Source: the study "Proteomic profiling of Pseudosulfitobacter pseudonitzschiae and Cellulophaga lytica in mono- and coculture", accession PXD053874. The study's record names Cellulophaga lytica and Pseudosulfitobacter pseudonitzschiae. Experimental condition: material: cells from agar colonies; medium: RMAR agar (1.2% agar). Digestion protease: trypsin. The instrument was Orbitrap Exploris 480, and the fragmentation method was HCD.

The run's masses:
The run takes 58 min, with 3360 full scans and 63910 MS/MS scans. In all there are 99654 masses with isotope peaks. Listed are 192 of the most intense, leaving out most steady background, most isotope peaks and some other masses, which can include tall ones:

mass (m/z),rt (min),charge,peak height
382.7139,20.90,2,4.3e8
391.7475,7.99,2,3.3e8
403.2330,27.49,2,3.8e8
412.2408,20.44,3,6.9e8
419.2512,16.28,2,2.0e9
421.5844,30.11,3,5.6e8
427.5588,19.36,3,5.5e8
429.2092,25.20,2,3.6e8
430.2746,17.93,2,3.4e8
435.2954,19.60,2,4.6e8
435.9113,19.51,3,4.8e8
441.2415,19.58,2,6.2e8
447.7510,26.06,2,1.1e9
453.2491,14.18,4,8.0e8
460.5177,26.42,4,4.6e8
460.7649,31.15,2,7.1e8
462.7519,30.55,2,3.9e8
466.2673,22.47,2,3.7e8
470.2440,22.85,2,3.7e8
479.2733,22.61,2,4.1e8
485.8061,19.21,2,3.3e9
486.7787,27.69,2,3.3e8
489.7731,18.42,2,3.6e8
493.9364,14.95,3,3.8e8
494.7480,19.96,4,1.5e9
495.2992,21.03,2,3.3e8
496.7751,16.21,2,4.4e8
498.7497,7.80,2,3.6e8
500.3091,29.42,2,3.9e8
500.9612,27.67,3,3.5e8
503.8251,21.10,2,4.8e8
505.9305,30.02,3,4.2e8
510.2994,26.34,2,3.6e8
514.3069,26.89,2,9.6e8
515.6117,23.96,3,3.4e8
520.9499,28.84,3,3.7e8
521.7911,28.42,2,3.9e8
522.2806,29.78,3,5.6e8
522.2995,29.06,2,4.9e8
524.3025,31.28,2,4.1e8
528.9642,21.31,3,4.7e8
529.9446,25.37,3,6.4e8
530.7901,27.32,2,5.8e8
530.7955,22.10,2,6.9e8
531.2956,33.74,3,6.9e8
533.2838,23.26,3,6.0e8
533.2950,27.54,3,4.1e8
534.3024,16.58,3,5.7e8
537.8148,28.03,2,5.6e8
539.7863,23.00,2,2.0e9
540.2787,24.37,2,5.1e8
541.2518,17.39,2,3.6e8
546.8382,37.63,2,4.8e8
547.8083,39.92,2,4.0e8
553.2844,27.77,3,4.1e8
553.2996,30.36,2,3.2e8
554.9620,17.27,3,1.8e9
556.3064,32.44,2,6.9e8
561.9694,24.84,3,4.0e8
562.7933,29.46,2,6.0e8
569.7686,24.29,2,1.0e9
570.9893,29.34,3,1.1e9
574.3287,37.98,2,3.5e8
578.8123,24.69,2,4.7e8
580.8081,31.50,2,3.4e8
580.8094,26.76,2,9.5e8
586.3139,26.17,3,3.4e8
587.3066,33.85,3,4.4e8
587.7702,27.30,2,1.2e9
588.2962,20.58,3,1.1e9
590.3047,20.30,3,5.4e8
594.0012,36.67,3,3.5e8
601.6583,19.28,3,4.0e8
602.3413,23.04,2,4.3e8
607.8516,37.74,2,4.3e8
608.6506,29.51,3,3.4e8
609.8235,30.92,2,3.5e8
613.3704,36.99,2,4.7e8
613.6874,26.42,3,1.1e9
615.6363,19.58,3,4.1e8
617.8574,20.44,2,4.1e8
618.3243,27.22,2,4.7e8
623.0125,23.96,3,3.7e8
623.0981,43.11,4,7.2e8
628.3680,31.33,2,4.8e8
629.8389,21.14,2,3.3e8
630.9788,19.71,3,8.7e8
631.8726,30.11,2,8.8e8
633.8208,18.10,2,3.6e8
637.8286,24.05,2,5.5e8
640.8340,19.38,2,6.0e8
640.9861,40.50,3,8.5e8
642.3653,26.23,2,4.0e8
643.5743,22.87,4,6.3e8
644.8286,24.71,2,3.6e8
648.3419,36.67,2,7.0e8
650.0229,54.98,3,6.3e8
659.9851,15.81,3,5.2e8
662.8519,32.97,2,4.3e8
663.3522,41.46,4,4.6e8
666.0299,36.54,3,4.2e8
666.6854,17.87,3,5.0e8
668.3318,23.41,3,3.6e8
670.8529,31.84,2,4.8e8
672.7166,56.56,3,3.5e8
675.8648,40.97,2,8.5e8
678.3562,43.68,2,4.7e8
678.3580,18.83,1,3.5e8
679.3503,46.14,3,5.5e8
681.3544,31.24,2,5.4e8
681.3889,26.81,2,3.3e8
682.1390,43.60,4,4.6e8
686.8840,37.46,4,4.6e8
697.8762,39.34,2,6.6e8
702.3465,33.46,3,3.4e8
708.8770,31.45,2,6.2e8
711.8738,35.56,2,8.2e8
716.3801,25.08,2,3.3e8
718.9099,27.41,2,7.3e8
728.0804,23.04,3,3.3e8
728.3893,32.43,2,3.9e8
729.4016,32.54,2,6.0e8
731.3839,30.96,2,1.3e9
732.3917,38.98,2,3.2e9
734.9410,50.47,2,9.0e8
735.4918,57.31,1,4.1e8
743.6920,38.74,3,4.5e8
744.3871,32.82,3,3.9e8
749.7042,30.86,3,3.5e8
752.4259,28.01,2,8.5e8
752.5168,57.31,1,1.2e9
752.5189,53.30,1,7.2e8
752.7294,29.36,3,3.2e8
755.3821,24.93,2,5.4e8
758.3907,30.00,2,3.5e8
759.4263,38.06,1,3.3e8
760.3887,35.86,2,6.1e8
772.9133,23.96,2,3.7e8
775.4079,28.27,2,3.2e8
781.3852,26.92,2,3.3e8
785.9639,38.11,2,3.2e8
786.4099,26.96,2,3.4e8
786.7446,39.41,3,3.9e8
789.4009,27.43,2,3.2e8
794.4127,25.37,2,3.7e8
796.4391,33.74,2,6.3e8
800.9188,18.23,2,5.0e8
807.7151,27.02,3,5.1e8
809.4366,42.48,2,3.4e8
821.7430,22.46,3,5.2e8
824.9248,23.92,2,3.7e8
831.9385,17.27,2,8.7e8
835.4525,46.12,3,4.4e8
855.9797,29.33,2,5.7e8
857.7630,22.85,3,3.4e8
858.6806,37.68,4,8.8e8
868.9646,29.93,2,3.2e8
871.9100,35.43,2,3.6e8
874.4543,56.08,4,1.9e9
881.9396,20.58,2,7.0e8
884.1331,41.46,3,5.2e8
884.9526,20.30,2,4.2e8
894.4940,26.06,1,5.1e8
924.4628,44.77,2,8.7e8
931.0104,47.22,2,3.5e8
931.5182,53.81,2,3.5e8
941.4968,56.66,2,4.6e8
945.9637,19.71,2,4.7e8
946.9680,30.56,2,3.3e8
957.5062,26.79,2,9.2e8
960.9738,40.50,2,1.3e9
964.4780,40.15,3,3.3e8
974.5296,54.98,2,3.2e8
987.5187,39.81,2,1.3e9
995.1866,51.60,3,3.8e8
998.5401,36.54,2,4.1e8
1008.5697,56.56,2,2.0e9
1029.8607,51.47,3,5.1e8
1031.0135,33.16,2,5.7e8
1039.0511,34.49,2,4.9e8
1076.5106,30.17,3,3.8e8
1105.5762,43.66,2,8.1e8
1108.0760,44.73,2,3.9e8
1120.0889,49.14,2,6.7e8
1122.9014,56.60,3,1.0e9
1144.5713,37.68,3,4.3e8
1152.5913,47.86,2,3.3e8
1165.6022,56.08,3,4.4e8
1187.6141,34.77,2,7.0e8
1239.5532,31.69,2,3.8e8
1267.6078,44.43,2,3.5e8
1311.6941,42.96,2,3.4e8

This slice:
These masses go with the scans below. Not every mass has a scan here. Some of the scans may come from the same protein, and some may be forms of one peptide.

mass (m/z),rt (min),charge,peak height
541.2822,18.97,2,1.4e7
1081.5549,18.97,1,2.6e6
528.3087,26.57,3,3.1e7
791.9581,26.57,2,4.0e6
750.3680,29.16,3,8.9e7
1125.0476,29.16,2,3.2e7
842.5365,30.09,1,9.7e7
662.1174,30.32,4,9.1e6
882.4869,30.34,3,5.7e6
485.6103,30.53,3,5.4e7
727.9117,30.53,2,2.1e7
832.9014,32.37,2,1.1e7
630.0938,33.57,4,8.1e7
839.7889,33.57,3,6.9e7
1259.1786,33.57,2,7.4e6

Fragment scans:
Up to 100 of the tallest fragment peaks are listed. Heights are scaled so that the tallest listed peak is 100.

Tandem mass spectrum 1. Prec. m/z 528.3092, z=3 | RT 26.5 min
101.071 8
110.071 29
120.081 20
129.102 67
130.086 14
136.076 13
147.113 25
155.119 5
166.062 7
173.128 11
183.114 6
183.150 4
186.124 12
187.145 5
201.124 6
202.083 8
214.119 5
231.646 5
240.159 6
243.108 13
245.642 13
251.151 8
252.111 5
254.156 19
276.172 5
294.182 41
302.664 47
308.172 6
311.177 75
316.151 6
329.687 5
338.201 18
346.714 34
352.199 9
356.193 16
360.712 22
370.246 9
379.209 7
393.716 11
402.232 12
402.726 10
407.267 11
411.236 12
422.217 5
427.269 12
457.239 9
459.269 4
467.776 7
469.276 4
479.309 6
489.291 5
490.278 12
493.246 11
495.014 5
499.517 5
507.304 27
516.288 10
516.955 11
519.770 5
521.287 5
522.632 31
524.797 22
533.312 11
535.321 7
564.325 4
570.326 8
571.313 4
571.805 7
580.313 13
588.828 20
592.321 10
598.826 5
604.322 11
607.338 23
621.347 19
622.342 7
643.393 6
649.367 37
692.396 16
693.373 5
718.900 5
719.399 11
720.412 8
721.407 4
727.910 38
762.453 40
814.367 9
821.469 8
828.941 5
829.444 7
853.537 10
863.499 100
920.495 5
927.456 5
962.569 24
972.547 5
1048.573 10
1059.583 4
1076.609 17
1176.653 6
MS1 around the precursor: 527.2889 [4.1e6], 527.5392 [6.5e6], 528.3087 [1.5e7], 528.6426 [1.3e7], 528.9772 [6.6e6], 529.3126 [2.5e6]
Best match: KAGIHNVTLNQIFK
Confidence in the match: 0.99
Alternatives: -
Source protein: PKD/Chitinase domain-containing protein (Celly_2489, F0RI25)
Matched peaks: 101.071 is imm(Q); 110.071 is imm(H); 120.081 is b3-H2O^2+; 129.102 is y1-H2O; 130.086 is y1-NH3; 147.113 is y1; 173.128 is VT-CO internal; 183.114 is b2-NH3; 186.124 is NV-CO internal; 201.124 is VT internal; 214.119 is NV internal; 243.108 is NQ internal; 245.642 is b5-NH3^2+; 251.151 is IH internal; 252.111 is HN internal; 254.156 is b5^2+; 276.172 is y2-H2O; 294.182 is y2; 302.664 is b6-NH3^2+; 308.172 is GIH internal; 311.177 is b6^2+; 352.199 is b7-NH3^2+; 356.193 is LNQ internal; 360.712 is b7^2+; 370.246 is b4; 379.209 is AGIH internal; 402.232 is b8-H2O^2+; 402.726 is b8-NH3^2+; 407.267 is y3; 411.236 is b8^2+; 422.217 is GIHN internal; 457.239 is TLNQ internal; 459.269 is b9-NH3^2+; 467.776 is b9^2+; 469.276 is LNQI internal; 479.309 is a5; 489.291 is b5-H2O; 490.278 is b5-NH3; 507.304 is b5; 516.288 is b10-NH3^2+; 522.632 is precursor-NH3^3+; 524.797 is b10^2+; 535.321 is y4; 580.313 is b11-NH3^2+; 588.828 is b11^2+; 598.826 is y10-NH3^2+; 604.322 is b6-NH3; 607.338 is y10^2+; 621.347 is b6; 649.367 is y5; 692.396 is y12^2+; 718.900 is b13^2+; 719.399 is y13-NH3^2+; 720.412 is b7; 727.910 is y13^2+; 762.453 is y6; 821.469 is b8; 863.499 is y7; 962.569 is y8; 1059.583 is y9-NH3; 1076.609 is y9; 1176.653 is b11

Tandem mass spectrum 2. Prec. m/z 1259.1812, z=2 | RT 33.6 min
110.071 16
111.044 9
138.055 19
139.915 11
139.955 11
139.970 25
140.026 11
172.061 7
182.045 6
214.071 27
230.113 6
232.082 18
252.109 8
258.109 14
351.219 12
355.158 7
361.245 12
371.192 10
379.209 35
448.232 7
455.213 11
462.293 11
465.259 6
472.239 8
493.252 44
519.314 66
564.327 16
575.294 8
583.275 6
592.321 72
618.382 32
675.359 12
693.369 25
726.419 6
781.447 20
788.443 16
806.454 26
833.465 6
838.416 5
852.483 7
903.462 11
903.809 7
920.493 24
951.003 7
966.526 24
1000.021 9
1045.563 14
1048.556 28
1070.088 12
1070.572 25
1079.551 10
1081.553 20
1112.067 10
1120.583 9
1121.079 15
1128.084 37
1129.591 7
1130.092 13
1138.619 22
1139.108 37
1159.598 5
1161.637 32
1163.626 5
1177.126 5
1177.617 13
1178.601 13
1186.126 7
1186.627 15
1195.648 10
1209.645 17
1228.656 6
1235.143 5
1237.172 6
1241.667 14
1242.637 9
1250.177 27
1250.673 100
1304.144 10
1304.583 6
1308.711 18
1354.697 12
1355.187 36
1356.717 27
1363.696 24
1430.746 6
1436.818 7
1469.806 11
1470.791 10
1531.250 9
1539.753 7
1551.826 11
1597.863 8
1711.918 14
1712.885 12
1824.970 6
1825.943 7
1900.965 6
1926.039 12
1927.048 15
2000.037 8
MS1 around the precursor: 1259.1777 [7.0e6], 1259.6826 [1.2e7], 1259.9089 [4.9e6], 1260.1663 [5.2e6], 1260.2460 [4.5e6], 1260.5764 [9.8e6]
Best match: AGIHNVTLNQIFKDNAYVGTTLK
Confidence in the match: 0.99
Alternatives: -
Source protein: PKD/Chitinase domain-containing protein (Celly_2489, F0RI25)
Matched peaks: 110.071 is imm(H); 252.109 is HN internal; 361.245 is y3; 379.209 is b4; 462.293 is y4; 465.259 is a5; 493.252 is b5; 519.314 is y5; 564.327 is a6; 575.294 is b6-NH3; 592.321 is b6; 618.382 is y6; 675.359 is b7-H2O; 693.369 is b7; 781.447 is y7; 788.443 is b8-H2O; 806.454 is b8; 852.483 is y8; 903.462 is b9-NH3; 920.493 is b9; 966.526 is y9; 1000.021 is b18^2+; 1048.556 is b10; 1070.088 is y19^2+; 1081.553 is y10; 1120.583 is b21-H2O^2+; 1121.079 is b21-NH3^2+; 1129.591 is b21^2+; 1130.092 is y20-NH3^2+; 1138.619 is y20^2+; 1161.637 is b11; 1177.126 is b22-H2O^2+; 1177.617 is b22-NH3^2+; 1186.126 is b22^2+; 1186.627 is y21-NH3^2+; 1209.645 is y11; 1250.177 is precursor-H2O^2+; 1250.673 is precursor-NH3^2+; 1308.711 is b12; 1356.717 is y12; 1469.806 is y13; 1551.826 is b14; 1597.863 is y14; 1711.918 is y15; 1824.970 is y16; 1926.039 is y17; 1927.048 is y17 iso1

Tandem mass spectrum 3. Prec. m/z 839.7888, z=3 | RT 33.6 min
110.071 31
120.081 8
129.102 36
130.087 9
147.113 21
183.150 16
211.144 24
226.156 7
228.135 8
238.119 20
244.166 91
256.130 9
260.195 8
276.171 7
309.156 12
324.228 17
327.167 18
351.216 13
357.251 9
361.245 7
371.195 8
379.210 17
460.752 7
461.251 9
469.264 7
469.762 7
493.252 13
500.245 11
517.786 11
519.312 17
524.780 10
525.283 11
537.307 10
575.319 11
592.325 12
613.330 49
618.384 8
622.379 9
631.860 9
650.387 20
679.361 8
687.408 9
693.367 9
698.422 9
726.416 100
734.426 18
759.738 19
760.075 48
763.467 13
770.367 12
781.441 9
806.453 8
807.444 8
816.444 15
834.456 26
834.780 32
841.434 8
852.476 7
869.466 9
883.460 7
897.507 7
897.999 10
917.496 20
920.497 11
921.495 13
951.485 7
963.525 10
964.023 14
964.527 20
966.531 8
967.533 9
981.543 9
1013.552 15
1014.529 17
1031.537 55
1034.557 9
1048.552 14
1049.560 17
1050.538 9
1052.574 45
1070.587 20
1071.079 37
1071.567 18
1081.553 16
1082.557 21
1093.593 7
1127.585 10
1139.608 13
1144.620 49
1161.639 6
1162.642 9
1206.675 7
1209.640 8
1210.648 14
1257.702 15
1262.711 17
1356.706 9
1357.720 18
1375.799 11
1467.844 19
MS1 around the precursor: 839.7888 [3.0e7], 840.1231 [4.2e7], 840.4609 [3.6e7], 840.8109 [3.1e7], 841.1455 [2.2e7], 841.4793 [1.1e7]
Same neutral mass as scan 2, at another charge and at about the same time. The peaks in common include that scan's y5, y6, y7, y8, y9, y10, y11 and y12.
Best match: AGIHNVTLNQIFKDNAYVGTTLK
Confidence in the match: 0.99
Alternatives: -
Source protein: PKD/Chitinase domain-containing protein (Celly_2489, F0RI25)
Matched peaks: 110.071 is imm(H); 120.081 is imm(F); 129.102 is y1-H2O; 130.087 is y1-NH3; 147.113 is y1; 260.195 is y2; 351.216 is a4; 361.245 is y3; 379.210 is b4; 460.752 is b9^2+; 493.252 is b5; 519.312 is y5; 524.780 is b10^2+; 525.283 is b10^2+ iso1; 592.325 is b6; 618.384 is y6; 693.367 is b7; 781.441 is y7; 806.453 is b8; 852.476 is y8; 920.497 is b9; 963.525 is y17^2+; 964.023 is y17^2+ iso1; 964.527 is y17^2+ iso2; 966.531 is y9; 967.533 is y9 iso1; 1031.537 is b10-NH3; 1048.552 is b10; 1049.560 is b10 iso1; 1081.553 is y10; 1082.557 is y10 iso1; 1144.620 is b11-NH3; 1161.639 is b11; 1162.642 is b11 iso1; 1209.640 is y11; 1356.706 is y12

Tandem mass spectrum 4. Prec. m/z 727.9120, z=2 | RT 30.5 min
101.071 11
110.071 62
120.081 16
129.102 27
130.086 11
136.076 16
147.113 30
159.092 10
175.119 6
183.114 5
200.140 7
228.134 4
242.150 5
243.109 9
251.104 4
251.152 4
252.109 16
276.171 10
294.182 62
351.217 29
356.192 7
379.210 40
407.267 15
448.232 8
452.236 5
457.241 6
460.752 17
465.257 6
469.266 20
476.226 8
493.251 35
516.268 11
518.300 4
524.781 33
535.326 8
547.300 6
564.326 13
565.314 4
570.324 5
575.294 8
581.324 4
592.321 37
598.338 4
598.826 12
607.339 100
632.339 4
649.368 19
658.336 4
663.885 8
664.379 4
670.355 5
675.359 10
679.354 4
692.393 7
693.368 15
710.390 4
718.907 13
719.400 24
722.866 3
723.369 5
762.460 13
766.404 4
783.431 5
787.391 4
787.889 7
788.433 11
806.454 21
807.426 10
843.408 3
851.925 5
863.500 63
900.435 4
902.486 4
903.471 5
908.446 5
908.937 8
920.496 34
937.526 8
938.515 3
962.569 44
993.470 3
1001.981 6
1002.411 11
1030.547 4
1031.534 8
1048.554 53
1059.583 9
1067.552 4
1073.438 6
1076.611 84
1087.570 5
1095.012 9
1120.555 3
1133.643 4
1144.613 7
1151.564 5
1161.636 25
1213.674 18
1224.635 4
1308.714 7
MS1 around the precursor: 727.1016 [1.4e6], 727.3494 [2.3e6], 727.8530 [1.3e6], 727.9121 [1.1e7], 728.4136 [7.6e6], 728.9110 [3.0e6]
Compared with scan 1, this peptide measures about 128.10 Da lighter. The peaks in common include scan 1's y3, y4, y5, y7, y8, y9, y10^2+ and y12^2+. Shifted by that mass: that scan's b4 to 242.150 (b3 here), b5 to 379.210 (b4 here), b6 to 493.251 (b5 here), b7 to 592.321 (b6 here), b8 to 693.368 (b7 here).
Best match: AGIHNVTLNQIFK
Confidence in the match: 0.99
Alternatives: -
Source protein: PKD/Chitinase domain-containing protein (Celly_2489, F0RI25)
Matched peaks: 101.071 is a2; 110.071 is imm(H); 120.081 is imm(F); 129.102 is y1-H2O; 130.086 is y1-NH3; 147.113 is y1; 200.140 is LN-CO internal; 228.134 is LN internal; 242.150 is b3; 243.109 is NQ internal; 251.152 is IH internal; 252.109 is HN internal; 276.171 is y2-H2O; 294.182 is y2; 351.217 is a4; 356.192 is LNQ internal; 379.210 is b4; 407.267 is y3; 452.236 is b9-NH3^2+; 457.241 is TLNQ internal; 460.752 is b9^2+; 465.257 is a5; 476.226 is b5-NH3; 493.251 is b5; 516.268 is b10-NH3^2+; 518.300 is y4-NH3; 524.781 is b10^2+; 535.326 is y4; 564.326 is a6; 575.294 is b6-NH3; 581.324 is b11^2+; 592.321 is b6; 598.338 is y10-H2O^2+; 598.826 is y10-NH3^2+; 607.339 is y10^2+; 632.339 is y5-NH3; 649.368 is y5; 663.885 is y11^2+; 675.359 is b7-H2O; 692.393 is y12^2+; 693.368 is b7; 718.907 is precursor-H2O^2+; 719.400 is precursor-NH3^2+; 806.454 is b8; 863.500 is y7; 902.486 is b9-H2O; 903.471 is b9-NH3; 920.496 is b9; 962.569 is y8; 1030.547 is b10-H2O; 1031.534 is b10-NH3; 1048.554 is b10; 1059.583 is y9-NH3; 1076.611 is y9; 1133.643 is a11; 1144.613 is b11-NH3; 1161.636 is b11; 1213.674 is y10; 1308.714 is b12

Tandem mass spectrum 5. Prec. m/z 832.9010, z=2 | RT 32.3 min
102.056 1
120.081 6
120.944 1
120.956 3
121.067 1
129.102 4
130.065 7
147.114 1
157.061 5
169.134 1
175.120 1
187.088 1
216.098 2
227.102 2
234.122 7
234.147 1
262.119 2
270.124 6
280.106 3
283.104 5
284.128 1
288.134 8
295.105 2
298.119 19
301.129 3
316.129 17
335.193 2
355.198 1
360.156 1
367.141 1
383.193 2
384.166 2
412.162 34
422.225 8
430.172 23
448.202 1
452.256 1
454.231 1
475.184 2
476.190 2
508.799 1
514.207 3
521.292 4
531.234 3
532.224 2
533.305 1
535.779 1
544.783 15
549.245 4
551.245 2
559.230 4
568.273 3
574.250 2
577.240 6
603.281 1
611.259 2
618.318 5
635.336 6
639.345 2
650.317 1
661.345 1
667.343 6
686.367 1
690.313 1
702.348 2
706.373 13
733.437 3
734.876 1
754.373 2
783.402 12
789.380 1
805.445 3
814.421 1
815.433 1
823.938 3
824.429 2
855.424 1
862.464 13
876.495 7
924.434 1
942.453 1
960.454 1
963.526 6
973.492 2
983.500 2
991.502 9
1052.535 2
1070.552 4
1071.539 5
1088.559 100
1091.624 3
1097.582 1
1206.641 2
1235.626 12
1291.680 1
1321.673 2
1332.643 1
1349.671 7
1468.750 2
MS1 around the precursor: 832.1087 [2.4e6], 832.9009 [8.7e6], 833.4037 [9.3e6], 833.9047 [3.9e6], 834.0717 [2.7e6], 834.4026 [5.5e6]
Best match: EWNFPEGVANVSTSK
Confidence in the match: 0.99
Alternatives: -
Source protein: PKD/Chitinase domain-containing protein (Celly_2489, F0RI25)
Matched peaks: 102.056 is a1; 120.081 is imm(F); 129.102 is y1-H2O; 147.114 is y1; 227.102 is PE internal; 234.122 is NF-CO internal; 234.147 is y2; 262.119 is NF internal; 288.134 is a2; 298.119 is b2-H2O; 301.129 is WN internal; 316.129 is b2; 335.193 is y3; 383.193 is PEGV internal; 412.162 is b3-H2O; 422.225 is y4; 430.172 is b3; 454.231 is PEGVA internal; 521.292 is y5; 535.779 is y11-H2O^2+; 544.783 is y11^2+; 549.245 is a4; 559.230 is b4-H2O; 568.273 is PEGVAN internal; 577.240 is b4; 618.318 is y12^2+; 635.336 is y6; 706.373 is y7; 805.445 is y8; 862.464 is y9; 973.492 is y10-H2O; 991.502 is y10; 1070.552 is y11-H2O; 1071.539 is y11-NH3; 1088.559 is y11; 1235.626 is y12; 1332.643 is y13-NH3; 1349.671 is y13

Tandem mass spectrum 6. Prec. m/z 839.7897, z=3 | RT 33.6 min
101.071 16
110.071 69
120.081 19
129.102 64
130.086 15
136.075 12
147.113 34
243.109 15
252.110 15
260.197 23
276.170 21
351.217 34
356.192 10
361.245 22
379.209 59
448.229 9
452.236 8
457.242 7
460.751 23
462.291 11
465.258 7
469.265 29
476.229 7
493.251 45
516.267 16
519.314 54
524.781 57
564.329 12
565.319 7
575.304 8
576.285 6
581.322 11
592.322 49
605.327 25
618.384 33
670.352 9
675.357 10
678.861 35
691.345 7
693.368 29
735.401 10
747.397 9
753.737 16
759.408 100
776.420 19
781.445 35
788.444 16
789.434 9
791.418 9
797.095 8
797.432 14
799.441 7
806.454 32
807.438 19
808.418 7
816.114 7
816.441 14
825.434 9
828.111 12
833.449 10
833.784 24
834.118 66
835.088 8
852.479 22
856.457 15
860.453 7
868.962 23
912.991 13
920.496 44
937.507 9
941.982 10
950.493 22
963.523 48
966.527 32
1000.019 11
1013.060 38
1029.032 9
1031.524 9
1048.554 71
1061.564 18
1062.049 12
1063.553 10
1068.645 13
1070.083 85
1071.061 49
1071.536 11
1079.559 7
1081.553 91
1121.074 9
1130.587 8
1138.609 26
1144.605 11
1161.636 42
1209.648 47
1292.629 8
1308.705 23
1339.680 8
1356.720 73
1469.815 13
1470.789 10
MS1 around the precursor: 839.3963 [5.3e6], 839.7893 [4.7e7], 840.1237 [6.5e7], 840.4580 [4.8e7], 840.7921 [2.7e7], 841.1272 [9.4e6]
Same neutral mass as scan 2, in a different charge state and at about the same time. Recurring here: that scan's y8, y9, y10, y11, y12, y13, y19^2+ and y20^2+.
Best match: AGIHNVTLNQIFKDNAYVGTTLK
Confidence in the match: 0.99
Alternatives: -
Source protein: PKD/Chitinase domain-containing protein (Celly_2489, F0RI25)
Matched peaks: 101.071 is a2; 110.071 is imm(H); 120.081 is imm(F); 129.102 is y1-H2O; 130.086 is y1-NH3; 136.075 is imm(Y); 147.113 is y1; 243.109 is NQ internal; 252.110 is HN internal; 260.197 is y2; 276.170 is FK internal; 351.217 is a4; 356.192 is LNQ internal; 361.245 is y3; 379.209 is b4; 452.236 is b9-NH3^2+; 457.242 is TLNQ internal; 460.751 is b9^2+; 462.291 is y4; 465.258 is a5; 476.229 is b5-NH3; 493.251 is b5; 516.267 is b10-NH3^2+; 519.314 is y5; 524.781 is b10^2+; 564.329 is a6; 581.322 is b11^2+; 592.322 is b6; 605.327 is y11^2+; 618.384 is y6; 670.352 is y12-NH3^2+; 675.357 is b7-H2O; 678.861 is y12^2+; 693.368 is b7; 735.401 is y13^2+; 759.408 is y20^3+; 776.420 is b14^2+; 781.445 is y7; 788.444 is b8-H2O; 789.434 is b8-NH3; 799.441 is y14^2+; 806.454 is b8; 816.114 is y22^3+; 833.449 is b15^2+; 833.784 is precursor-H2O^3+; 834.118 is precursor-NH3^3+; 852.479 is y8; 856.457 is y15^2+; 860.453 is b16-NH3^2+; 868.962 is b16^2+; 912.991 is y16^2+; 920.496 is b9; 941.982 is b17-NH3^2+; 950.493 is b17^2+; 963.523 is y17^2+; 966.527 is y9; 1000.019 is b18^2+; 1013.060 is y18^2+; 1031.524 is b10-NH3; 1048.554 is b10; 1061.564 is y19-NH3^2+; 1063.553 is y10-H2O; 1070.083 is y19^2+; 1081.553 is y10; 1121.074 is b21-NH3^2+; 1138.609 is y20^2+; 1144.605 is b11-NH3; 1161.636 is b11; 1209.648 is y11; 1308.705 is b12; 1339.680 is y12-NH3; 1356.720 is y12; 1469.815 is y13

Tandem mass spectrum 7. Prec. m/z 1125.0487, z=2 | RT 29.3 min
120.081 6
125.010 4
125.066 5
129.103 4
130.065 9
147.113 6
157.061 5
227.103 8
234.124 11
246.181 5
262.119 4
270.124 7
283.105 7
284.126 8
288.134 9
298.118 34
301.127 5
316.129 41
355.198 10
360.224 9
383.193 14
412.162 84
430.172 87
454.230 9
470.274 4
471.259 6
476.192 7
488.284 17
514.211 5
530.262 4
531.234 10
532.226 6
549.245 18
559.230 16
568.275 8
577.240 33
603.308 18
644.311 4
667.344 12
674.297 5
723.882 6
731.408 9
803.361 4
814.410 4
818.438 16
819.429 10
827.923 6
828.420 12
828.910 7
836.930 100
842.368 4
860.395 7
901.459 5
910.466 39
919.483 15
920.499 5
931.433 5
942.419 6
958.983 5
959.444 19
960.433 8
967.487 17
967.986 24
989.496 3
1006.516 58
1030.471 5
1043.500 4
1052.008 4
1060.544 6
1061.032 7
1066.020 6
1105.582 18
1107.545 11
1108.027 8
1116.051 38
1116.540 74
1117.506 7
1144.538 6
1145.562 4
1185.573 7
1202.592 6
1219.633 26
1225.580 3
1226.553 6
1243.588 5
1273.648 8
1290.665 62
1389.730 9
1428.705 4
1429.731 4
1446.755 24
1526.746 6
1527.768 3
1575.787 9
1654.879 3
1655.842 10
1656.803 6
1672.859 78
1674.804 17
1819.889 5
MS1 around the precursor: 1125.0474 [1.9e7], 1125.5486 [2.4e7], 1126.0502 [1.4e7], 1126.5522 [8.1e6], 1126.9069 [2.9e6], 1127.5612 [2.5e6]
Relative to scan 5, the neutral mass is about 584.30 Da heavier. Shared peaks include that scan's b2, b3, b4 and y1. Moved by the same mass: that scan's y2 to 818.438 (y7 here), y3 to 919.483 (y8 here), y4 to 1006.516 (y9 here), y5 to 1105.582 (y10 here), y6 to 1219.633 (y11 here).
Best match: EWNFPEGVANVSTSKDQNVK
Confidence in the match: 0.99
Alternatives: -
Source protein: PKD/Chitinase domain-containing protein (Celly_2489, F0RI25)
Matched peaks: 120.081 is imm(F); 129.103 is y1-H2O; 147.113 is y1; 227.103 is PE internal; 234.124 is NF-CO internal; 246.181 is y2; 262.119 is NF internal; 284.126 is PEG internal; 288.134 is a2; 298.118 is b2-H2O; 301.127 is WN internal; 316.129 is b2; 360.224 is y3; 383.193 is PEGV internal; 412.162 is b3-H2O; 430.172 is b3; 454.230 is PEGVA internal; 470.274 is y4-H2O; 471.259 is y4-NH3; 488.284 is y4; 549.245 is a4; 559.230 is b4-H2O; 568.275 is PEGVAN internal; 577.240 is b4; 603.308 is y5; 674.297 is b5; 723.882 is y14^2+; 731.408 is y6; 818.438 is y7; 827.923 is y16-H2O^2+; 828.420 is y16-NH3^2+; 836.930 is y16^2+; 910.466 is y17^2+; 919.483 is y8; 958.983 is y18-NH3^2+; 967.487 is y18^2+; 967.986 is y18^2+ iso1; 989.496 is y9-NH3; 1006.516 is y9; 1030.471 is b9; 1052.008 is b19^2+; 1105.582 is y10; 1116.051 is precursor-H2O^2+; 1116.540 is precursor-NH3^2+; 1202.592 is y11-NH3; 1219.633 is y11; 1225.580 is b11-H2O; 1226.553 is b11-NH3; 1243.588 is b11; 1273.648 is y12-NH3; 1290.665 is y12; 1389.730 is y13; 1429.731 is y14-NH3; 1446.755 is y14; 1575.787 is y15; 1655.842 is y16-NH3; 1672.859 is y16

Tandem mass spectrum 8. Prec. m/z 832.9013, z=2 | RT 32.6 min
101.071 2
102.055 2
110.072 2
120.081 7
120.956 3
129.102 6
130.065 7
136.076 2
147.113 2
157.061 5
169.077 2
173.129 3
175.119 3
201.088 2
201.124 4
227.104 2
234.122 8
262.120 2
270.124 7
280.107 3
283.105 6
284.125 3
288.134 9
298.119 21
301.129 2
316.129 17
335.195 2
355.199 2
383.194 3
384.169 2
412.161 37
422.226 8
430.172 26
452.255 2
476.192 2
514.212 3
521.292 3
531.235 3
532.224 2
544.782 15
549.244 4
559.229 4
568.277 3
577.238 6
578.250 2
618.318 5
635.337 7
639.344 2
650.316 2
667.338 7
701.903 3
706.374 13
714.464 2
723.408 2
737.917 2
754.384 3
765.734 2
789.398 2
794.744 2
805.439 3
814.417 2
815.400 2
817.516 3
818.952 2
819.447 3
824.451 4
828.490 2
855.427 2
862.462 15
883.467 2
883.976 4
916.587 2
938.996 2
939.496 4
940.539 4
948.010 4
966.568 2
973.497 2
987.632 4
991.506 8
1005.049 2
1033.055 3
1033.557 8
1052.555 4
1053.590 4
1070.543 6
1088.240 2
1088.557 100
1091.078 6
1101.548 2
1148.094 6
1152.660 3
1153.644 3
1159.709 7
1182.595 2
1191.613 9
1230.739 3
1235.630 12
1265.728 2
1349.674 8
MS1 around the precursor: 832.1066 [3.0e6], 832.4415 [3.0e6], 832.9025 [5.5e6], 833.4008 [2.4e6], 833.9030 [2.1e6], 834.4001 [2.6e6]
The same precursor as scan 5 and at about the same time. The peaks in common include that scan's y8, y9, y10, y11, y11^2+, y12, y12^2+ and y13.
Best match: EWNFPEGVANVSTSK
Confidence in the match: 0.99
Alternatives: -
Source protein: PKD/Chitinase domain-containing protein (Celly_2489, F0RI25)
Matched peaks: 102.055 is a1; 120.081 is imm(F); 129.102 is y1-H2O; 147.113 is y1; 227.104 is PE internal; 234.122 is NF-CO internal; 262.120 is NF internal; 284.125 is PEG internal; 288.134 is a2; 298.119 is b2-H2O; 301.129 is WN internal; 316.129 is b2; 335.195 is y3; 383.194 is PEGV internal; 412.161 is b3-H2O; 422.226 is y4; 430.172 is b3; 521.292 is y5; 544.782 is y11^2+; 549.244 is a4; 559.229 is b4-H2O; 568.277 is PEGVAN internal; 577.238 is b4; 618.318 is y12^2+; 635.337 is y6; 706.374 is y7; 805.439 is y8; 862.462 is y9; 973.497 is y10-H2O; 991.506 is y10; 1070.543 is y11-H2O; 1088.557 is y11; 1235.630 is y12; 1349.674 is y13

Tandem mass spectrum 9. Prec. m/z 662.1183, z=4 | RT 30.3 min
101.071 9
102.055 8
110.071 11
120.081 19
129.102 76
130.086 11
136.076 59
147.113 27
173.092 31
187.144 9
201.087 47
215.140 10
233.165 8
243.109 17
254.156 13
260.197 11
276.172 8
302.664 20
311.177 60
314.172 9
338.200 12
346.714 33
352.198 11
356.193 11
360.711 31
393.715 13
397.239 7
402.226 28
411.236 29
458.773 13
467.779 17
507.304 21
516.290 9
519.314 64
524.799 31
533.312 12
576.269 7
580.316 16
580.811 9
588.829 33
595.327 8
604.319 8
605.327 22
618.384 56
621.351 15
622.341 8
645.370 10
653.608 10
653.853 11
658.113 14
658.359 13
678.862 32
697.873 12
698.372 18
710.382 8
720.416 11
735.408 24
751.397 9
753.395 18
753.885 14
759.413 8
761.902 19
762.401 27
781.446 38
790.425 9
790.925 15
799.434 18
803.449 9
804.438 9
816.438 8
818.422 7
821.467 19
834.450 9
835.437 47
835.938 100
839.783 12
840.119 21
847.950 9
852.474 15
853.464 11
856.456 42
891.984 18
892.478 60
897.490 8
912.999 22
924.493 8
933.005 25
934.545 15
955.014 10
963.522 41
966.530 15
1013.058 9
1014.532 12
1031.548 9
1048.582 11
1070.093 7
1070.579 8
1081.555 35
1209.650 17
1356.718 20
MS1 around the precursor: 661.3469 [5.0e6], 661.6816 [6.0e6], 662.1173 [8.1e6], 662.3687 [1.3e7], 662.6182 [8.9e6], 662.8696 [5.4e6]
Against scan 2, the neutral mass is about 128.10 Da heavier. The peaks in common include scan 2's y5, y6, y7, y9, y10, y11 and y12. Shifted by that mass: scan 2's b4 to 507.304 (b5 here), b5 to 621.351 (b6 here), b6 to 720.416 (b7 here), b7 to 821.467 (b8 here), b8 to 934.545 (b9 here).
Best match: KAGIHNVTLNQIFKDNAYVGTTLK
Confidence in the match: 0.99
Alternatives: -
Source protein: PKD/Chitinase domain-containing protein (Celly_2489, F0RI25)
Matched peaks: 101.071 is imm(Q); 110.071 is imm(H); 120.081 is b3-H2O^2+; 129.102 is y1-H2O; 130.086 is y1-NH3; 136.076 is imm(Y); 147.113 is y1; 187.144 is TL-CO internal; 215.140 is TL internal; 243.109 is NQ internal; 254.156 is b5^2+; 260.197 is y2; 276.172 is FK internal; 302.664 is b6-NH3^2+; 311.177 is b6^2+; 352.198 is b7-NH3^2+; 356.193 is LNQ internal; 360.711 is b7^2+; 402.226 is b8-H2O^2+; 411.236 is b8^2+; 458.773 is b9-H2O^2+; 467.779 is b9^2+; 507.304 is b5; 516.290 is b10-NH3^2+; 519.314 is y5; 524.799 is b10^2+; 580.316 is b11-NH3^2+; 588.829 is b11^2+; 604.319 is b6-NH3; 605.327 is y11^2+; 618.384 is y6; 621.351 is b6; 622.341 is b17^3+; 645.370 is b12^2+; 678.862 is y12^2+; 720.416 is b7; 735.408 is y13^2+; 759.413 is y20^3+; 762.401 is b21^3+; 781.446 is y7; 790.425 is y14-H2O^2+; 790.925 is y14-NH3^2+; 799.434 is y14^2+; 803.449 is b8-H2O; 804.438 is b8-NH3; 821.467 is b8; 839.783 is y23^3+; 840.119 is y23^3+ iso1; 847.950 is y15-NH3^2+; 856.456 is y15^2+; 897.490 is b16^2+; 912.999 is y16^2+; 924.493 is b17-NH3^2+; 933.005 is b17^2+; 934.545 is b9; 955.014 is y17-NH3^2+; 963.522 is y17^2+; 966.530 is y9; 1013.058 is y18^2+; 1014.532 is b18^2+; 1048.582 is b10; 1081.555 is y10; 1209.650 is y11; 1356.718 is y12

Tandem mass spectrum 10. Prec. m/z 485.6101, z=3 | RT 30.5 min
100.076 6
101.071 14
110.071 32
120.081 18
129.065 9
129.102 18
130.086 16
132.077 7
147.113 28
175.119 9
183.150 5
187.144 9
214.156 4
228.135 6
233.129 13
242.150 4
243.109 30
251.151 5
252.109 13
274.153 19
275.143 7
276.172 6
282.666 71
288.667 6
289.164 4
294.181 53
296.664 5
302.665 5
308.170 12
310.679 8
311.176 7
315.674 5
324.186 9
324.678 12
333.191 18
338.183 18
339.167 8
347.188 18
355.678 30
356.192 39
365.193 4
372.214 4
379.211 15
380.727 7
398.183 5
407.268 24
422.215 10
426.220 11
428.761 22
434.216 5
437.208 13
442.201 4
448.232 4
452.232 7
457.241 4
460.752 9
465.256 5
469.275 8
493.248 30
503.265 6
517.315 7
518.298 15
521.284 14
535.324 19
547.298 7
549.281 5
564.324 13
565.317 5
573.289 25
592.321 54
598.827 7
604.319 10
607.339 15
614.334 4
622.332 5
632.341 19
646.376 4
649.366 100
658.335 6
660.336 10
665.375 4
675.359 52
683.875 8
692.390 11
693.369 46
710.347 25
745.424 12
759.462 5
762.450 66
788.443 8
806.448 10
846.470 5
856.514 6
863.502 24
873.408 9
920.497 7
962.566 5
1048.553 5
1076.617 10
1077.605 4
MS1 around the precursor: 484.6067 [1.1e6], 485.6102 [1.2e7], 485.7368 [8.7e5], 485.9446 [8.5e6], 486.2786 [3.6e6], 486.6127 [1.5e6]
Same neutral mass as scan 4, in a different charge state and at about the same time. Recurring here: scan 4's y3, y4, y5, y7, y8, y9, y10^2+ and y12^2+.
Best match: AGIHNVTLNQIFK
Confidence in the match: 0.99
Alternatives: -
Source protein: PKD/Chitinase domain-containing protein (Celly_2489, F0RI25)
Matched peaks: 101.071 is a2; 110.071 is imm(H); 120.081 is imm(F); 129.065 is b2; 129.102 is y1-H2O; 130.086 is y1-NH3; 147.113 is y1; 214.156 is a3; 228.135 is LN internal; 242.150 is b3; 243.109 is NQ internal; 251.151 is IH internal; 252.109 is HN internal; 276.172 is y2-H2O; 294.181 is y2; 296.664 is b6^2+; 308.170 is GIH internal; 338.183 is b7-H2O^2+; 347.188 is b7^2+; 356.192 is LNQ internal; 365.193 is IHN internal; 379.211 is b4; 407.268 is y3; 422.215 is GIHN internal; 457.241 is TLNQ internal; 460.752 is b9^2+; 465.256 is a5; 469.275 is LNQI internal; 493.248 is b5; 503.265 is NQIF internal; 517.315 is y4-H2O; 518.298 is y4-NH3; 535.324 is y4; 564.324 is a6; 592.321 is b6; 598.827 is y10-NH3^2+; 607.339 is y10^2+; 632.341 is y5-NH3; 649.366 is y5; 665.375 is a7; 675.359 is b7-H2O; 683.875 is y12-NH3^2+; 692.390 is y12^2+; 693.369 is b7; 745.424 is y6-NH3; 762.450 is y6; 788.443 is b8-H2O; 806.448 is b8; 846.470 is y7-NH3; 863.502 is y7; 920.497 is b9; 962.566 is y8; 1048.553 is b10; 1076.617 is y9

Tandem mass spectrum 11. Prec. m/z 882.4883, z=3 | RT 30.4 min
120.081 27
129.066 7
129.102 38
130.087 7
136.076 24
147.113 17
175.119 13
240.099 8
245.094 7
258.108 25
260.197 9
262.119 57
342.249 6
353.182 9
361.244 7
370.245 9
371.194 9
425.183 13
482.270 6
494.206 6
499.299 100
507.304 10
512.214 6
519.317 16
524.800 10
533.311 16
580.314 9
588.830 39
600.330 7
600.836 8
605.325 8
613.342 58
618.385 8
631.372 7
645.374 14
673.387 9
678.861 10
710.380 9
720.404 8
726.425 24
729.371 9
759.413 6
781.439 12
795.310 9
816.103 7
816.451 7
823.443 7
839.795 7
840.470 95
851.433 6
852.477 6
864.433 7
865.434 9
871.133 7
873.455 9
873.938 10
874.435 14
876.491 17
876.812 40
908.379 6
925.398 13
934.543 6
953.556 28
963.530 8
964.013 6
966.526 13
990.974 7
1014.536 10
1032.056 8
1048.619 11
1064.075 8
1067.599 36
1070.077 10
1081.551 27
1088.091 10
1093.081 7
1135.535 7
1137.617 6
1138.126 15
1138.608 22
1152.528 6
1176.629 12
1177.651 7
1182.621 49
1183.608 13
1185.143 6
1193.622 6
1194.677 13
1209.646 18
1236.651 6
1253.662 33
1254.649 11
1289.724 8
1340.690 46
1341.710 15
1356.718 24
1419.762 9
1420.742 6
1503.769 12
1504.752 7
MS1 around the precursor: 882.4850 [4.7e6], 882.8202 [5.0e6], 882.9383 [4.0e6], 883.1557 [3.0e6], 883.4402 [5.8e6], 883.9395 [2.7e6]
Same neutral mass as scan 9, at another charge and at about the same time. Shared peaks include scan 9's y7, y9, y10, y11, y11^2+, y12, y12^2+ and y17^2+.
Best match: KAGIHNVTLNQIFKDNAYVGTTLK
Confidence in the match: 0.99
Alternatives: -
Source protein: PKD/Chitinase domain-containing protein (Celly_2489, F0RI25)
Matched peaks: 120.081 is b3-H2O^2+; 129.102 is y1-H2O; 130.087 is y1-NH3; 136.076 is imm(Y); 147.113 is y1; 260.197 is y2; 342.249 is a4; 361.244 is y3; 370.245 is b4; 507.304 is b5; 519.317 is y5; 524.800 is b10^2+; 580.314 is b11-NH3^2+; 588.830 is b11^2+; 605.325 is y11^2+; 618.385 is y6; 645.374 is b12^2+; 678.861 is y12^2+; 710.380 is b13-NH3^2+; 720.404 is b7; 781.439 is y7; 816.103 is y22^3+; 840.470 is b15^2+; 852.477 is y8; 876.491 is precursor-H2O^3+; 876.812 is precursor-NH3^3+; 934.543 is b9; 963.530 is y17^2+; 966.526 is y9; 1014.536 is b18^2+; 1064.075 is b19^2+; 1070.077 is y19^2+; 1081.551 is y10; 1138.608 is y20^2+; 1193.622 is b22^2+; 1209.646 is y11; 1289.724 is b12; 1356.718 is y12; 1419.762 is b13-NH3

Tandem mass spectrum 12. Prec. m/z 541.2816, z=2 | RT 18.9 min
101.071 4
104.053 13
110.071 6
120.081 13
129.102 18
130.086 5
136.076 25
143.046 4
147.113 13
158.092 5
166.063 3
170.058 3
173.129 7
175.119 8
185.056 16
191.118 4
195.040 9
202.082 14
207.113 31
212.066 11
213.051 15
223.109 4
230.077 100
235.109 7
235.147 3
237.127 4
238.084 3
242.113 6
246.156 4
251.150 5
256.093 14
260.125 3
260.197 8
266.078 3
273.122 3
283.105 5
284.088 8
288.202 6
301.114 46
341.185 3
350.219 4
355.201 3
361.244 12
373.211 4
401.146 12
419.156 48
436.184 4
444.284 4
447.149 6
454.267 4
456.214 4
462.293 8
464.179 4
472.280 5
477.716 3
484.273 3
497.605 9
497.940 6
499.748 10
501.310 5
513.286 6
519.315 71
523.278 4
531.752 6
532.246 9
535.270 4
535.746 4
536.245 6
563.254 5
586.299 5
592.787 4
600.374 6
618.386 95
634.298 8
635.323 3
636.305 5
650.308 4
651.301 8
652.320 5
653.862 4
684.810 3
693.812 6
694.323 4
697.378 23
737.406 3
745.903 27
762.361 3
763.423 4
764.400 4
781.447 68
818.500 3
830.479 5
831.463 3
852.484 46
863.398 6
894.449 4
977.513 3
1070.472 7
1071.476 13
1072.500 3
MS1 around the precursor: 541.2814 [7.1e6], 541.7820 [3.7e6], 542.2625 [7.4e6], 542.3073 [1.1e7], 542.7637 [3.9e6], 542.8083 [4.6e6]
Against scan 3, the neutral mass is about 1435.80 Da lighter. Recurring here: that scan's y1, y2, y3, y5, y6, y7 and y8.
Best match: DNAYVGTTLK
Confidence in the match: 0.99
Alternatives: -
Source protein: PKD/Chitinase domain-containing protein (Celly_2489, F0RI25)
Matched peaks: 129.102 is y1-H2O; 130.086 is y1-NH3; 136.076 is imm(Y); 147.113 is y1; 202.082 is a2; 207.113 is AY-CO internal; 212.066 is b2-H2O; 213.051 is b2-NH3; 230.077 is b2; 235.109 is AY internal; 242.113 is GTT-H2O internal; 260.125 is GTT internal; 260.197 is y2; 273.122 is a3; 283.105 is b3-H2O; 284.088 is b3-NH3; 301.114 is b3; 361.244 is y3; 373.211 is GTTL internal; 436.184 is a4; 444.284 is y4-H2O; 447.149 is b4-NH3; 462.293 is y4; 464.179 is b4; 519.315 is y5; 600.374 is y6-H2O; 618.386 is y6; 781.447 is y7; 852.484 is y8

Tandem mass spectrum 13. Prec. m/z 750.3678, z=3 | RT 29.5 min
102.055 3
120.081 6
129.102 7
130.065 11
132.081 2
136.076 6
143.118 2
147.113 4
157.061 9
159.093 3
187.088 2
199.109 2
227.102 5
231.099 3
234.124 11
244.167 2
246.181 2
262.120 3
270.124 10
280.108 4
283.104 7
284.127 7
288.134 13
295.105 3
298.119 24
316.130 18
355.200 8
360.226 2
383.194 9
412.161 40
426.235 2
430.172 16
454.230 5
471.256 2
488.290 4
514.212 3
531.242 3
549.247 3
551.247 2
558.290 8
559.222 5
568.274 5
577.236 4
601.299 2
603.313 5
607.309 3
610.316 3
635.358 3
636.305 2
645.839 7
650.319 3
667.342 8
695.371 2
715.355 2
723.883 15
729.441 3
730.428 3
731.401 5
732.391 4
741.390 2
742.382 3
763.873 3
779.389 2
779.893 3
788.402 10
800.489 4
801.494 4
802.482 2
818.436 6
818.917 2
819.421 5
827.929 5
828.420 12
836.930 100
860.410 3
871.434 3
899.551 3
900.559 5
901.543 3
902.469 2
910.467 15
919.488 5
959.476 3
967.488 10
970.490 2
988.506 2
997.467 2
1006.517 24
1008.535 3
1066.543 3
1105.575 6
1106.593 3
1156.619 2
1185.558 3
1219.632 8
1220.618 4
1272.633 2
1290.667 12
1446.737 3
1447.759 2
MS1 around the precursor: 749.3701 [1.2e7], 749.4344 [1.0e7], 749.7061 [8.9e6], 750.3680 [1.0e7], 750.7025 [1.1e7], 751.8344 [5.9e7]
The same neutral mass as scan 7, in a different charge state and at about the same time. Shared peaks include scan 7's y10, y11, y12, y14, y14^2+, y16^2+, y17^2+ and y18^2+.
Best match: EWNFPEGVANVSTSKDQNVK
Confidence in the match: 0.99
Alternatives: -
Source protein: PKD/Chitinase domain-containing protein (Celly_2489, F0RI25)
Matched peaks: 102.055 is a1; 120.081 is imm(F); 129.102 is y1-H2O; 147.113 is y1; 159.093 is imm(W); 199.109 is PE-CO internal; 227.102 is PE internal; 234.124 is NF-CO internal; 246.181 is y2; 262.120 is NF internal; 284.127 is PEG internal; 288.134 is a2; 298.119 is b2-H2O; 316.130 is b2; 360.226 is y3; 383.194 is PEGV internal; 412.161 is b3-H2O; 430.172 is b3; 454.230 is PEGVA internal; 471.256 is y4-NH3; 488.290 is y4; 549.247 is a4; 559.222 is b4-H2O; 568.274 is PEGVAN internal; 577.236 is b4; 603.313 is y5; 607.309 is y17^3+; 610.316 is y11^2+; 645.839 is y12^2+; 695.371 is y13^2+; 723.883 is y14^2+; 731.401 is y6; 779.389 is y15-H2O^2+; 779.893 is y15-NH3^2+; 788.402 is y15^2+; 818.436 is y7; 827.929 is y16-H2O^2+; 828.420 is y16-NH3^2+; 836.930 is y16^2+; 902.469 is y8-NH3; 910.467 is y17^2+; 919.488 is y8; 967.488 is y18^2+; 988.506 is y9-H2O; 1006.517 is y9; 1105.575 is y10; 1219.632 is y11; 1290.667 is y12; 1446.737 is y14

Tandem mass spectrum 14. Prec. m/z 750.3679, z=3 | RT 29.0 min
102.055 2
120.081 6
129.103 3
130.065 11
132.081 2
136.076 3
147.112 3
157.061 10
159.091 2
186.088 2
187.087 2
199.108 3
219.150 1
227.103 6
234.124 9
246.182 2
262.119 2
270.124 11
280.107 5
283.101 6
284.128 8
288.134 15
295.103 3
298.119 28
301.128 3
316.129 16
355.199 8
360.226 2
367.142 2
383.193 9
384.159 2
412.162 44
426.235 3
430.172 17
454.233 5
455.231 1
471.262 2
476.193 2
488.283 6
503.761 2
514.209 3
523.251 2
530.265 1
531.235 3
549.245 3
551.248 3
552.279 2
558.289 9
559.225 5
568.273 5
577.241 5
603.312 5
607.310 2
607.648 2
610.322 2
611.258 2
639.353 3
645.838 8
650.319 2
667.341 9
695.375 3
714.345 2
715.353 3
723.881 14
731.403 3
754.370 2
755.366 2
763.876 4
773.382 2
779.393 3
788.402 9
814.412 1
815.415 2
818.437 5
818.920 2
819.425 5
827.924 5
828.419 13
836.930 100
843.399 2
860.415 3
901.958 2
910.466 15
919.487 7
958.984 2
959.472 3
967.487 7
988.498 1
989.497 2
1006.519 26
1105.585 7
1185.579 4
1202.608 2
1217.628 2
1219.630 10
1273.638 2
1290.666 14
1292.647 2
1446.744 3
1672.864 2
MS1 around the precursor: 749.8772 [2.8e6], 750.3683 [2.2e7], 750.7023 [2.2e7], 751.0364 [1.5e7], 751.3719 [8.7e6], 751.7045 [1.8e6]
The same precursor as scan 13. Shared peaks include scan 13's y13^2+, y14, y14^2+, y15^2+, y16^2+, y17^2+, y17^3+ and y18^2+.
Best match: EWNFPEGVANVSTSKDQNVK
Confidence in the match: 0.99
Alternatives: -
Source protein: PKD/Chitinase domain-containing protein (Celly_2489, F0RI25)
Matched peaks: 102.055 is a1; 120.081 is imm(F); 129.103 is y1-H2O; 147.112 is y1; 159.091 is imm(W); 186.088 is AN internal; 199.108 is PE-CO internal; 227.103 is PE internal; 234.124 is NF-CO internal; 246.182 is y2; 262.119 is NF internal; 288.134 is a2; 298.119 is b2-H2O; 301.128 is WN internal; 316.129 is b2; 360.226 is y3; 383.193 is PEGV internal; 412.162 is b3-H2O; 430.172 is b3; 454.233 is PEGVA internal; 471.262 is y4-NH3; 488.283 is y4; 503.761 is y9^2+; 549.245 is a4; 559.225 is b4-H2O; 568.273 is PEGVAN internal; 577.241 is b4; 603.312 is y5; 607.310 is y17^3+; 607.648 is y17^3+ iso1; 610.322 is y11^2+; 645.838 is y12^2+; 695.375 is y13^2+; 723.881 is y14^2+; 731.403 is y6; 779.393 is y15-H2O^2+; 788.402 is y15^2+; 818.437 is y7; 827.924 is y16-H2O^2+; 828.419 is y16-NH3^2+; 836.930 is y16^2+; 901.958 is y17-NH3^2+; 910.466 is y17^2+; 919.487 is y8; 967.487 is y18^2+; 988.498 is y9-H2O; 989.497 is y9-NH3; 1006.519 is y9; 1105.585 is y10; 1202.608 is y11-NH3; 1219.630 is y11; 1273.638 is y12-NH3; 1290.666 is y12; 1446.744 is y14; 1672.864 is y16

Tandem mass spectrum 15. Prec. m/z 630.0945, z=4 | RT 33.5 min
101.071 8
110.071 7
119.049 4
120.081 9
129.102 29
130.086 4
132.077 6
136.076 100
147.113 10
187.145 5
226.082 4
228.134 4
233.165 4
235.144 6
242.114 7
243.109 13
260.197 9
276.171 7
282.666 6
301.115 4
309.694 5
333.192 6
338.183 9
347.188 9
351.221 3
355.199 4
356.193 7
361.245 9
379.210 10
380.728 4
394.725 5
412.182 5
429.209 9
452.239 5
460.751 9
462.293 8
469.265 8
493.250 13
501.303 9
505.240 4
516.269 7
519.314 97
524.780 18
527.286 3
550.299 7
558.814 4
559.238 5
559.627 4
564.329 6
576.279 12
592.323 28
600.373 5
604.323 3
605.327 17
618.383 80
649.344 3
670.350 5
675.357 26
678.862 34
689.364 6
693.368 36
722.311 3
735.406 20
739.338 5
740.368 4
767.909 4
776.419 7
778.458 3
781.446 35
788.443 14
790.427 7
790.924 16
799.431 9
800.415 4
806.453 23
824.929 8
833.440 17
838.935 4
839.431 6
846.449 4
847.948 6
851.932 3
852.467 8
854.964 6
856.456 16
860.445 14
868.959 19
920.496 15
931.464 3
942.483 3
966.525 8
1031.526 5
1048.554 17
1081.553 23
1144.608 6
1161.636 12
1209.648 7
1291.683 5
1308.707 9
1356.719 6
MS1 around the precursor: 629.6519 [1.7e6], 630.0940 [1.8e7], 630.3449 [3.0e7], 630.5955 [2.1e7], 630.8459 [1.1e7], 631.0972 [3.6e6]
The same neutral mass as scan 2, in a different charge state and at about the same time. The peaks in common include scan 2's y4, y5, y6, y7, y9, y10, y11 and y12.
Best match: AGIHNVTLNQIFKDNAYVGTTLK
Confidence in the match: 0.99
Alternatives: -
Source protein: PKD/Chitinase domain-containing protein (Celly_2489, F0RI25)
Matched peaks: 101.071 is a2; 110.071 is imm(H); 120.081 is imm(F); 129.102 is y1-H2O; 130.086 is y1-NH3; 136.076 is imm(Y); 147.113 is y1; 228.134 is LN internal; 243.109 is NQ internal; 260.197 is y2; 276.171 is FK internal; 301.115 is DNA internal; 309.694 is y6^2+; 338.183 is b7-H2O^2+; 347.188 is b7^2+; 356.193 is LNQ internal; 361.245 is y3; 379.210 is b4; 394.725 is b8-H2O^2+; 429.209 is KDNA internal; 452.239 is b9-NH3^2+; 460.751 is b9^2+; 462.293 is y4; 493.250 is b5; 501.303 is y5-H2O; 505.240 is FKDN internal; 516.269 is b10-NH3^2+; 519.314 is y5; 524.780 is b10^2+; 564.329 is a6; 592.323 is b6; 600.373 is y6-H2O; 605.327 is y11^2+; 618.383 is y6; 670.350 is y12-NH3^2+; 675.357 is b7-H2O; 678.862 is y12^2+; 693.368 is b7; 735.406 is y13^2+; 767.909 is b14-NH3^2+; 776.419 is b14^2+; 778.458 is a8; 781.446 is y7; 788.443 is b8-H2O; 790.427 is y14-H2O^2+; 790.924 is y14-NH3^2+; 799.431 is y14^2+; 806.453 is b8; 824.929 is b15-NH3^2+; 833.440 is b15^2+; 847.948 is y15-NH3^2+; 856.456 is y15^2+; 860.445 is b16-NH3^2+; 868.959 is b16^2+; 920.496 is b9; 966.525 is y9; 1031.526 is b10-NH3; 1048.554 is b10; 1081.553 is y10; 1144.608 is b11-NH3; 1161.636 is b11; 1209.648 is y11; 1291.683 is b12-NH3; 1308.707 is b12; 1356.719 is y12

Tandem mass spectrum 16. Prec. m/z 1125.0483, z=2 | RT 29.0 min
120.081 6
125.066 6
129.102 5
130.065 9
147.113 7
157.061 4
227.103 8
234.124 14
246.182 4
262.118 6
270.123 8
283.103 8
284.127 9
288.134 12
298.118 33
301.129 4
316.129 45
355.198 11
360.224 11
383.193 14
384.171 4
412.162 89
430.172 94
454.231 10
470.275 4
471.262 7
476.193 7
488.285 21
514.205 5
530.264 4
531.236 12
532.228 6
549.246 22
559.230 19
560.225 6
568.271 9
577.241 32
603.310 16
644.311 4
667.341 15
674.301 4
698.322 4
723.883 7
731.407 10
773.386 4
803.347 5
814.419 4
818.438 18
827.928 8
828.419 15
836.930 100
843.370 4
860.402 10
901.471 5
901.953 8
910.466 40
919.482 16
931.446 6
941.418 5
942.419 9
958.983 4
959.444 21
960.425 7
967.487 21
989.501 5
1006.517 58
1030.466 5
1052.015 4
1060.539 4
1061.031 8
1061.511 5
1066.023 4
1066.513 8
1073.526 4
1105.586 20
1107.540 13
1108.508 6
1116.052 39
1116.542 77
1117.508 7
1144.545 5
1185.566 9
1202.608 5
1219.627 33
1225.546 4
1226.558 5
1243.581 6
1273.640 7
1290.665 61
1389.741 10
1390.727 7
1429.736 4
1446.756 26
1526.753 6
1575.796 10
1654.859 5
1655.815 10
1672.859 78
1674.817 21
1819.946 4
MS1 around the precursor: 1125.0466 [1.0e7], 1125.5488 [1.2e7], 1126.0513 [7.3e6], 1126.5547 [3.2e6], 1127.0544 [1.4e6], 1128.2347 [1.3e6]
The same neutral mass as scan 14, at another charge and at about the same time. Recurring here: that scan's y11, y12, y14, y14^2+, y16, y16^2+, y17^2+ and y18^2+.
Best match: EWNFPEGVANVSTSKDQNVK
Confidence in the match: 0.99
Alternatives: -
Source protein: PKD/Chitinase domain-containing protein (Celly_2489, F0RI25)
Matched peaks: 120.081 is imm(F); 129.102 is y1-H2O; 147.113 is y1; 227.103 is PE internal; 234.124 is NF-CO internal; 246.182 is y2; 262.118 is NF internal; 284.127 is PEG internal; 288.134 is a2; 298.118 is b2-H2O; 301.129 is WN internal; 316.129 is b2; 360.224 is y3; 383.193 is PEGV internal; 412.162 is b3-H2O; 430.172 is b3; 454.231 is PEGVA internal; 470.275 is y4-H2O; 471.262 is y4-NH3; 488.285 is y4; 549.246 is a4; 559.230 is b4-H2O; 568.271 is PEGVAN internal; 577.241 is b4; 603.310 is y5; 674.301 is b5; 723.883 is y14^2+; 731.407 is y6; 803.347 is b6; 818.438 is y7; 827.928 is y16-H2O^2+; 828.419 is y16-NH3^2+; 836.930 is y16^2+; 901.471 is y8-H2O; 901.953 is y17-NH3^2+; 910.466 is y17^2+; 919.482 is y8; 941.418 is b8-H2O; 958.983 is y18-NH3^2+; 967.487 is y18^2+; 989.501 is y9-NH3; 1006.517 is y9; 1030.466 is b9; 1052.015 is y19-NH3^2+; 1060.539 is y19^2+; 1105.586 is y10; 1116.052 is precursor-H2O^2+; 1116.542 is precursor-NH3^2+; 1202.608 is y11-NH3; 1219.627 is y11; 1226.558 is b11-NH3; 1243.581 is b11; 1273.640 is y12-NH3; 1290.665 is y12; 1389.741 is y13; 1429.736 is y14-NH3; 1446.756 is y14; 1575.796 is y15; 1654.859 is y16-H2O; 1655.815 is y16-NH3; 1672.859 is y16

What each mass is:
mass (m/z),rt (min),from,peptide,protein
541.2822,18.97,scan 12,DNAYVGTTLK,PKD/Chitinase domain-containing protein (F0RI25)
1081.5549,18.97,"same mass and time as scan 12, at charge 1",DNAYVGTTLK,PKD/Chitinase domain-containing protein (F0RI25)
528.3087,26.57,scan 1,KAGIHNVTLNQIFK,PKD/Chitinase domain-containing protein (F0RI25)
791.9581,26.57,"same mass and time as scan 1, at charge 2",KAGIHNVTLNQIFK,PKD/Chitinase domain-containing protein (F0RI25)
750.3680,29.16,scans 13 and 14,EWNFPEGVANVSTSKDQNVK,PKD/Chitinase domain-containing protein (F0RI25)
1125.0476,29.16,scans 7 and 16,EWNFPEGVANVSTSKDQNVK,PKD/Chitinase domain-containing protein (F0RI25)
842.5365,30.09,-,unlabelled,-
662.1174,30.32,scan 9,KAGIHNVTLNQIFKDNAYVGTTLK,PKD/Chitinase domain-containing protein (F0RI25)
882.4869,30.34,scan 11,KAGIHNVTLNQIFKDNAYVGTTLK,PKD/Chitinase domain-containing protein (F0RI25)
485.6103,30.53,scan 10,AGIHNVTLNQIFK,PKD/Chitinase domain-containing protein (F0RI25)
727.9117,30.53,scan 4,AGIHNVTLNQIFK,PKD/Chitinase domain-containing protein (F0RI25)
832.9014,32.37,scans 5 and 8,EWNFPEGVANVSTSK,PKD/Chitinase domain-containing protein (F0RI25)
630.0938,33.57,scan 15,AGIHNVTLNQIFKDNAYVGTTLK,PKD/Chitinase domain-containing protein (F0RI25)
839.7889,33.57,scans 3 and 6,AGIHNVTLNQIFKDNAYVGTTLK,PKD/Chitinase domain-containing protein (F0RI25)
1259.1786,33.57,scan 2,AGIHNVTLNQIFKDNAYVGTTLK,PKD/Chitinase domain-containing protein (F0RI25)

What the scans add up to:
- Scans 1, 2, 3, 4, 5, 6, 7, 8, 9, 10, 11, 12, 13, 14, 15 and 16: 7 peptides of PKD/Chitinase domain-containing protein (Celly_2489, F0RI25). These scans cover residues 69-88 and 93-116 of its 521 residues.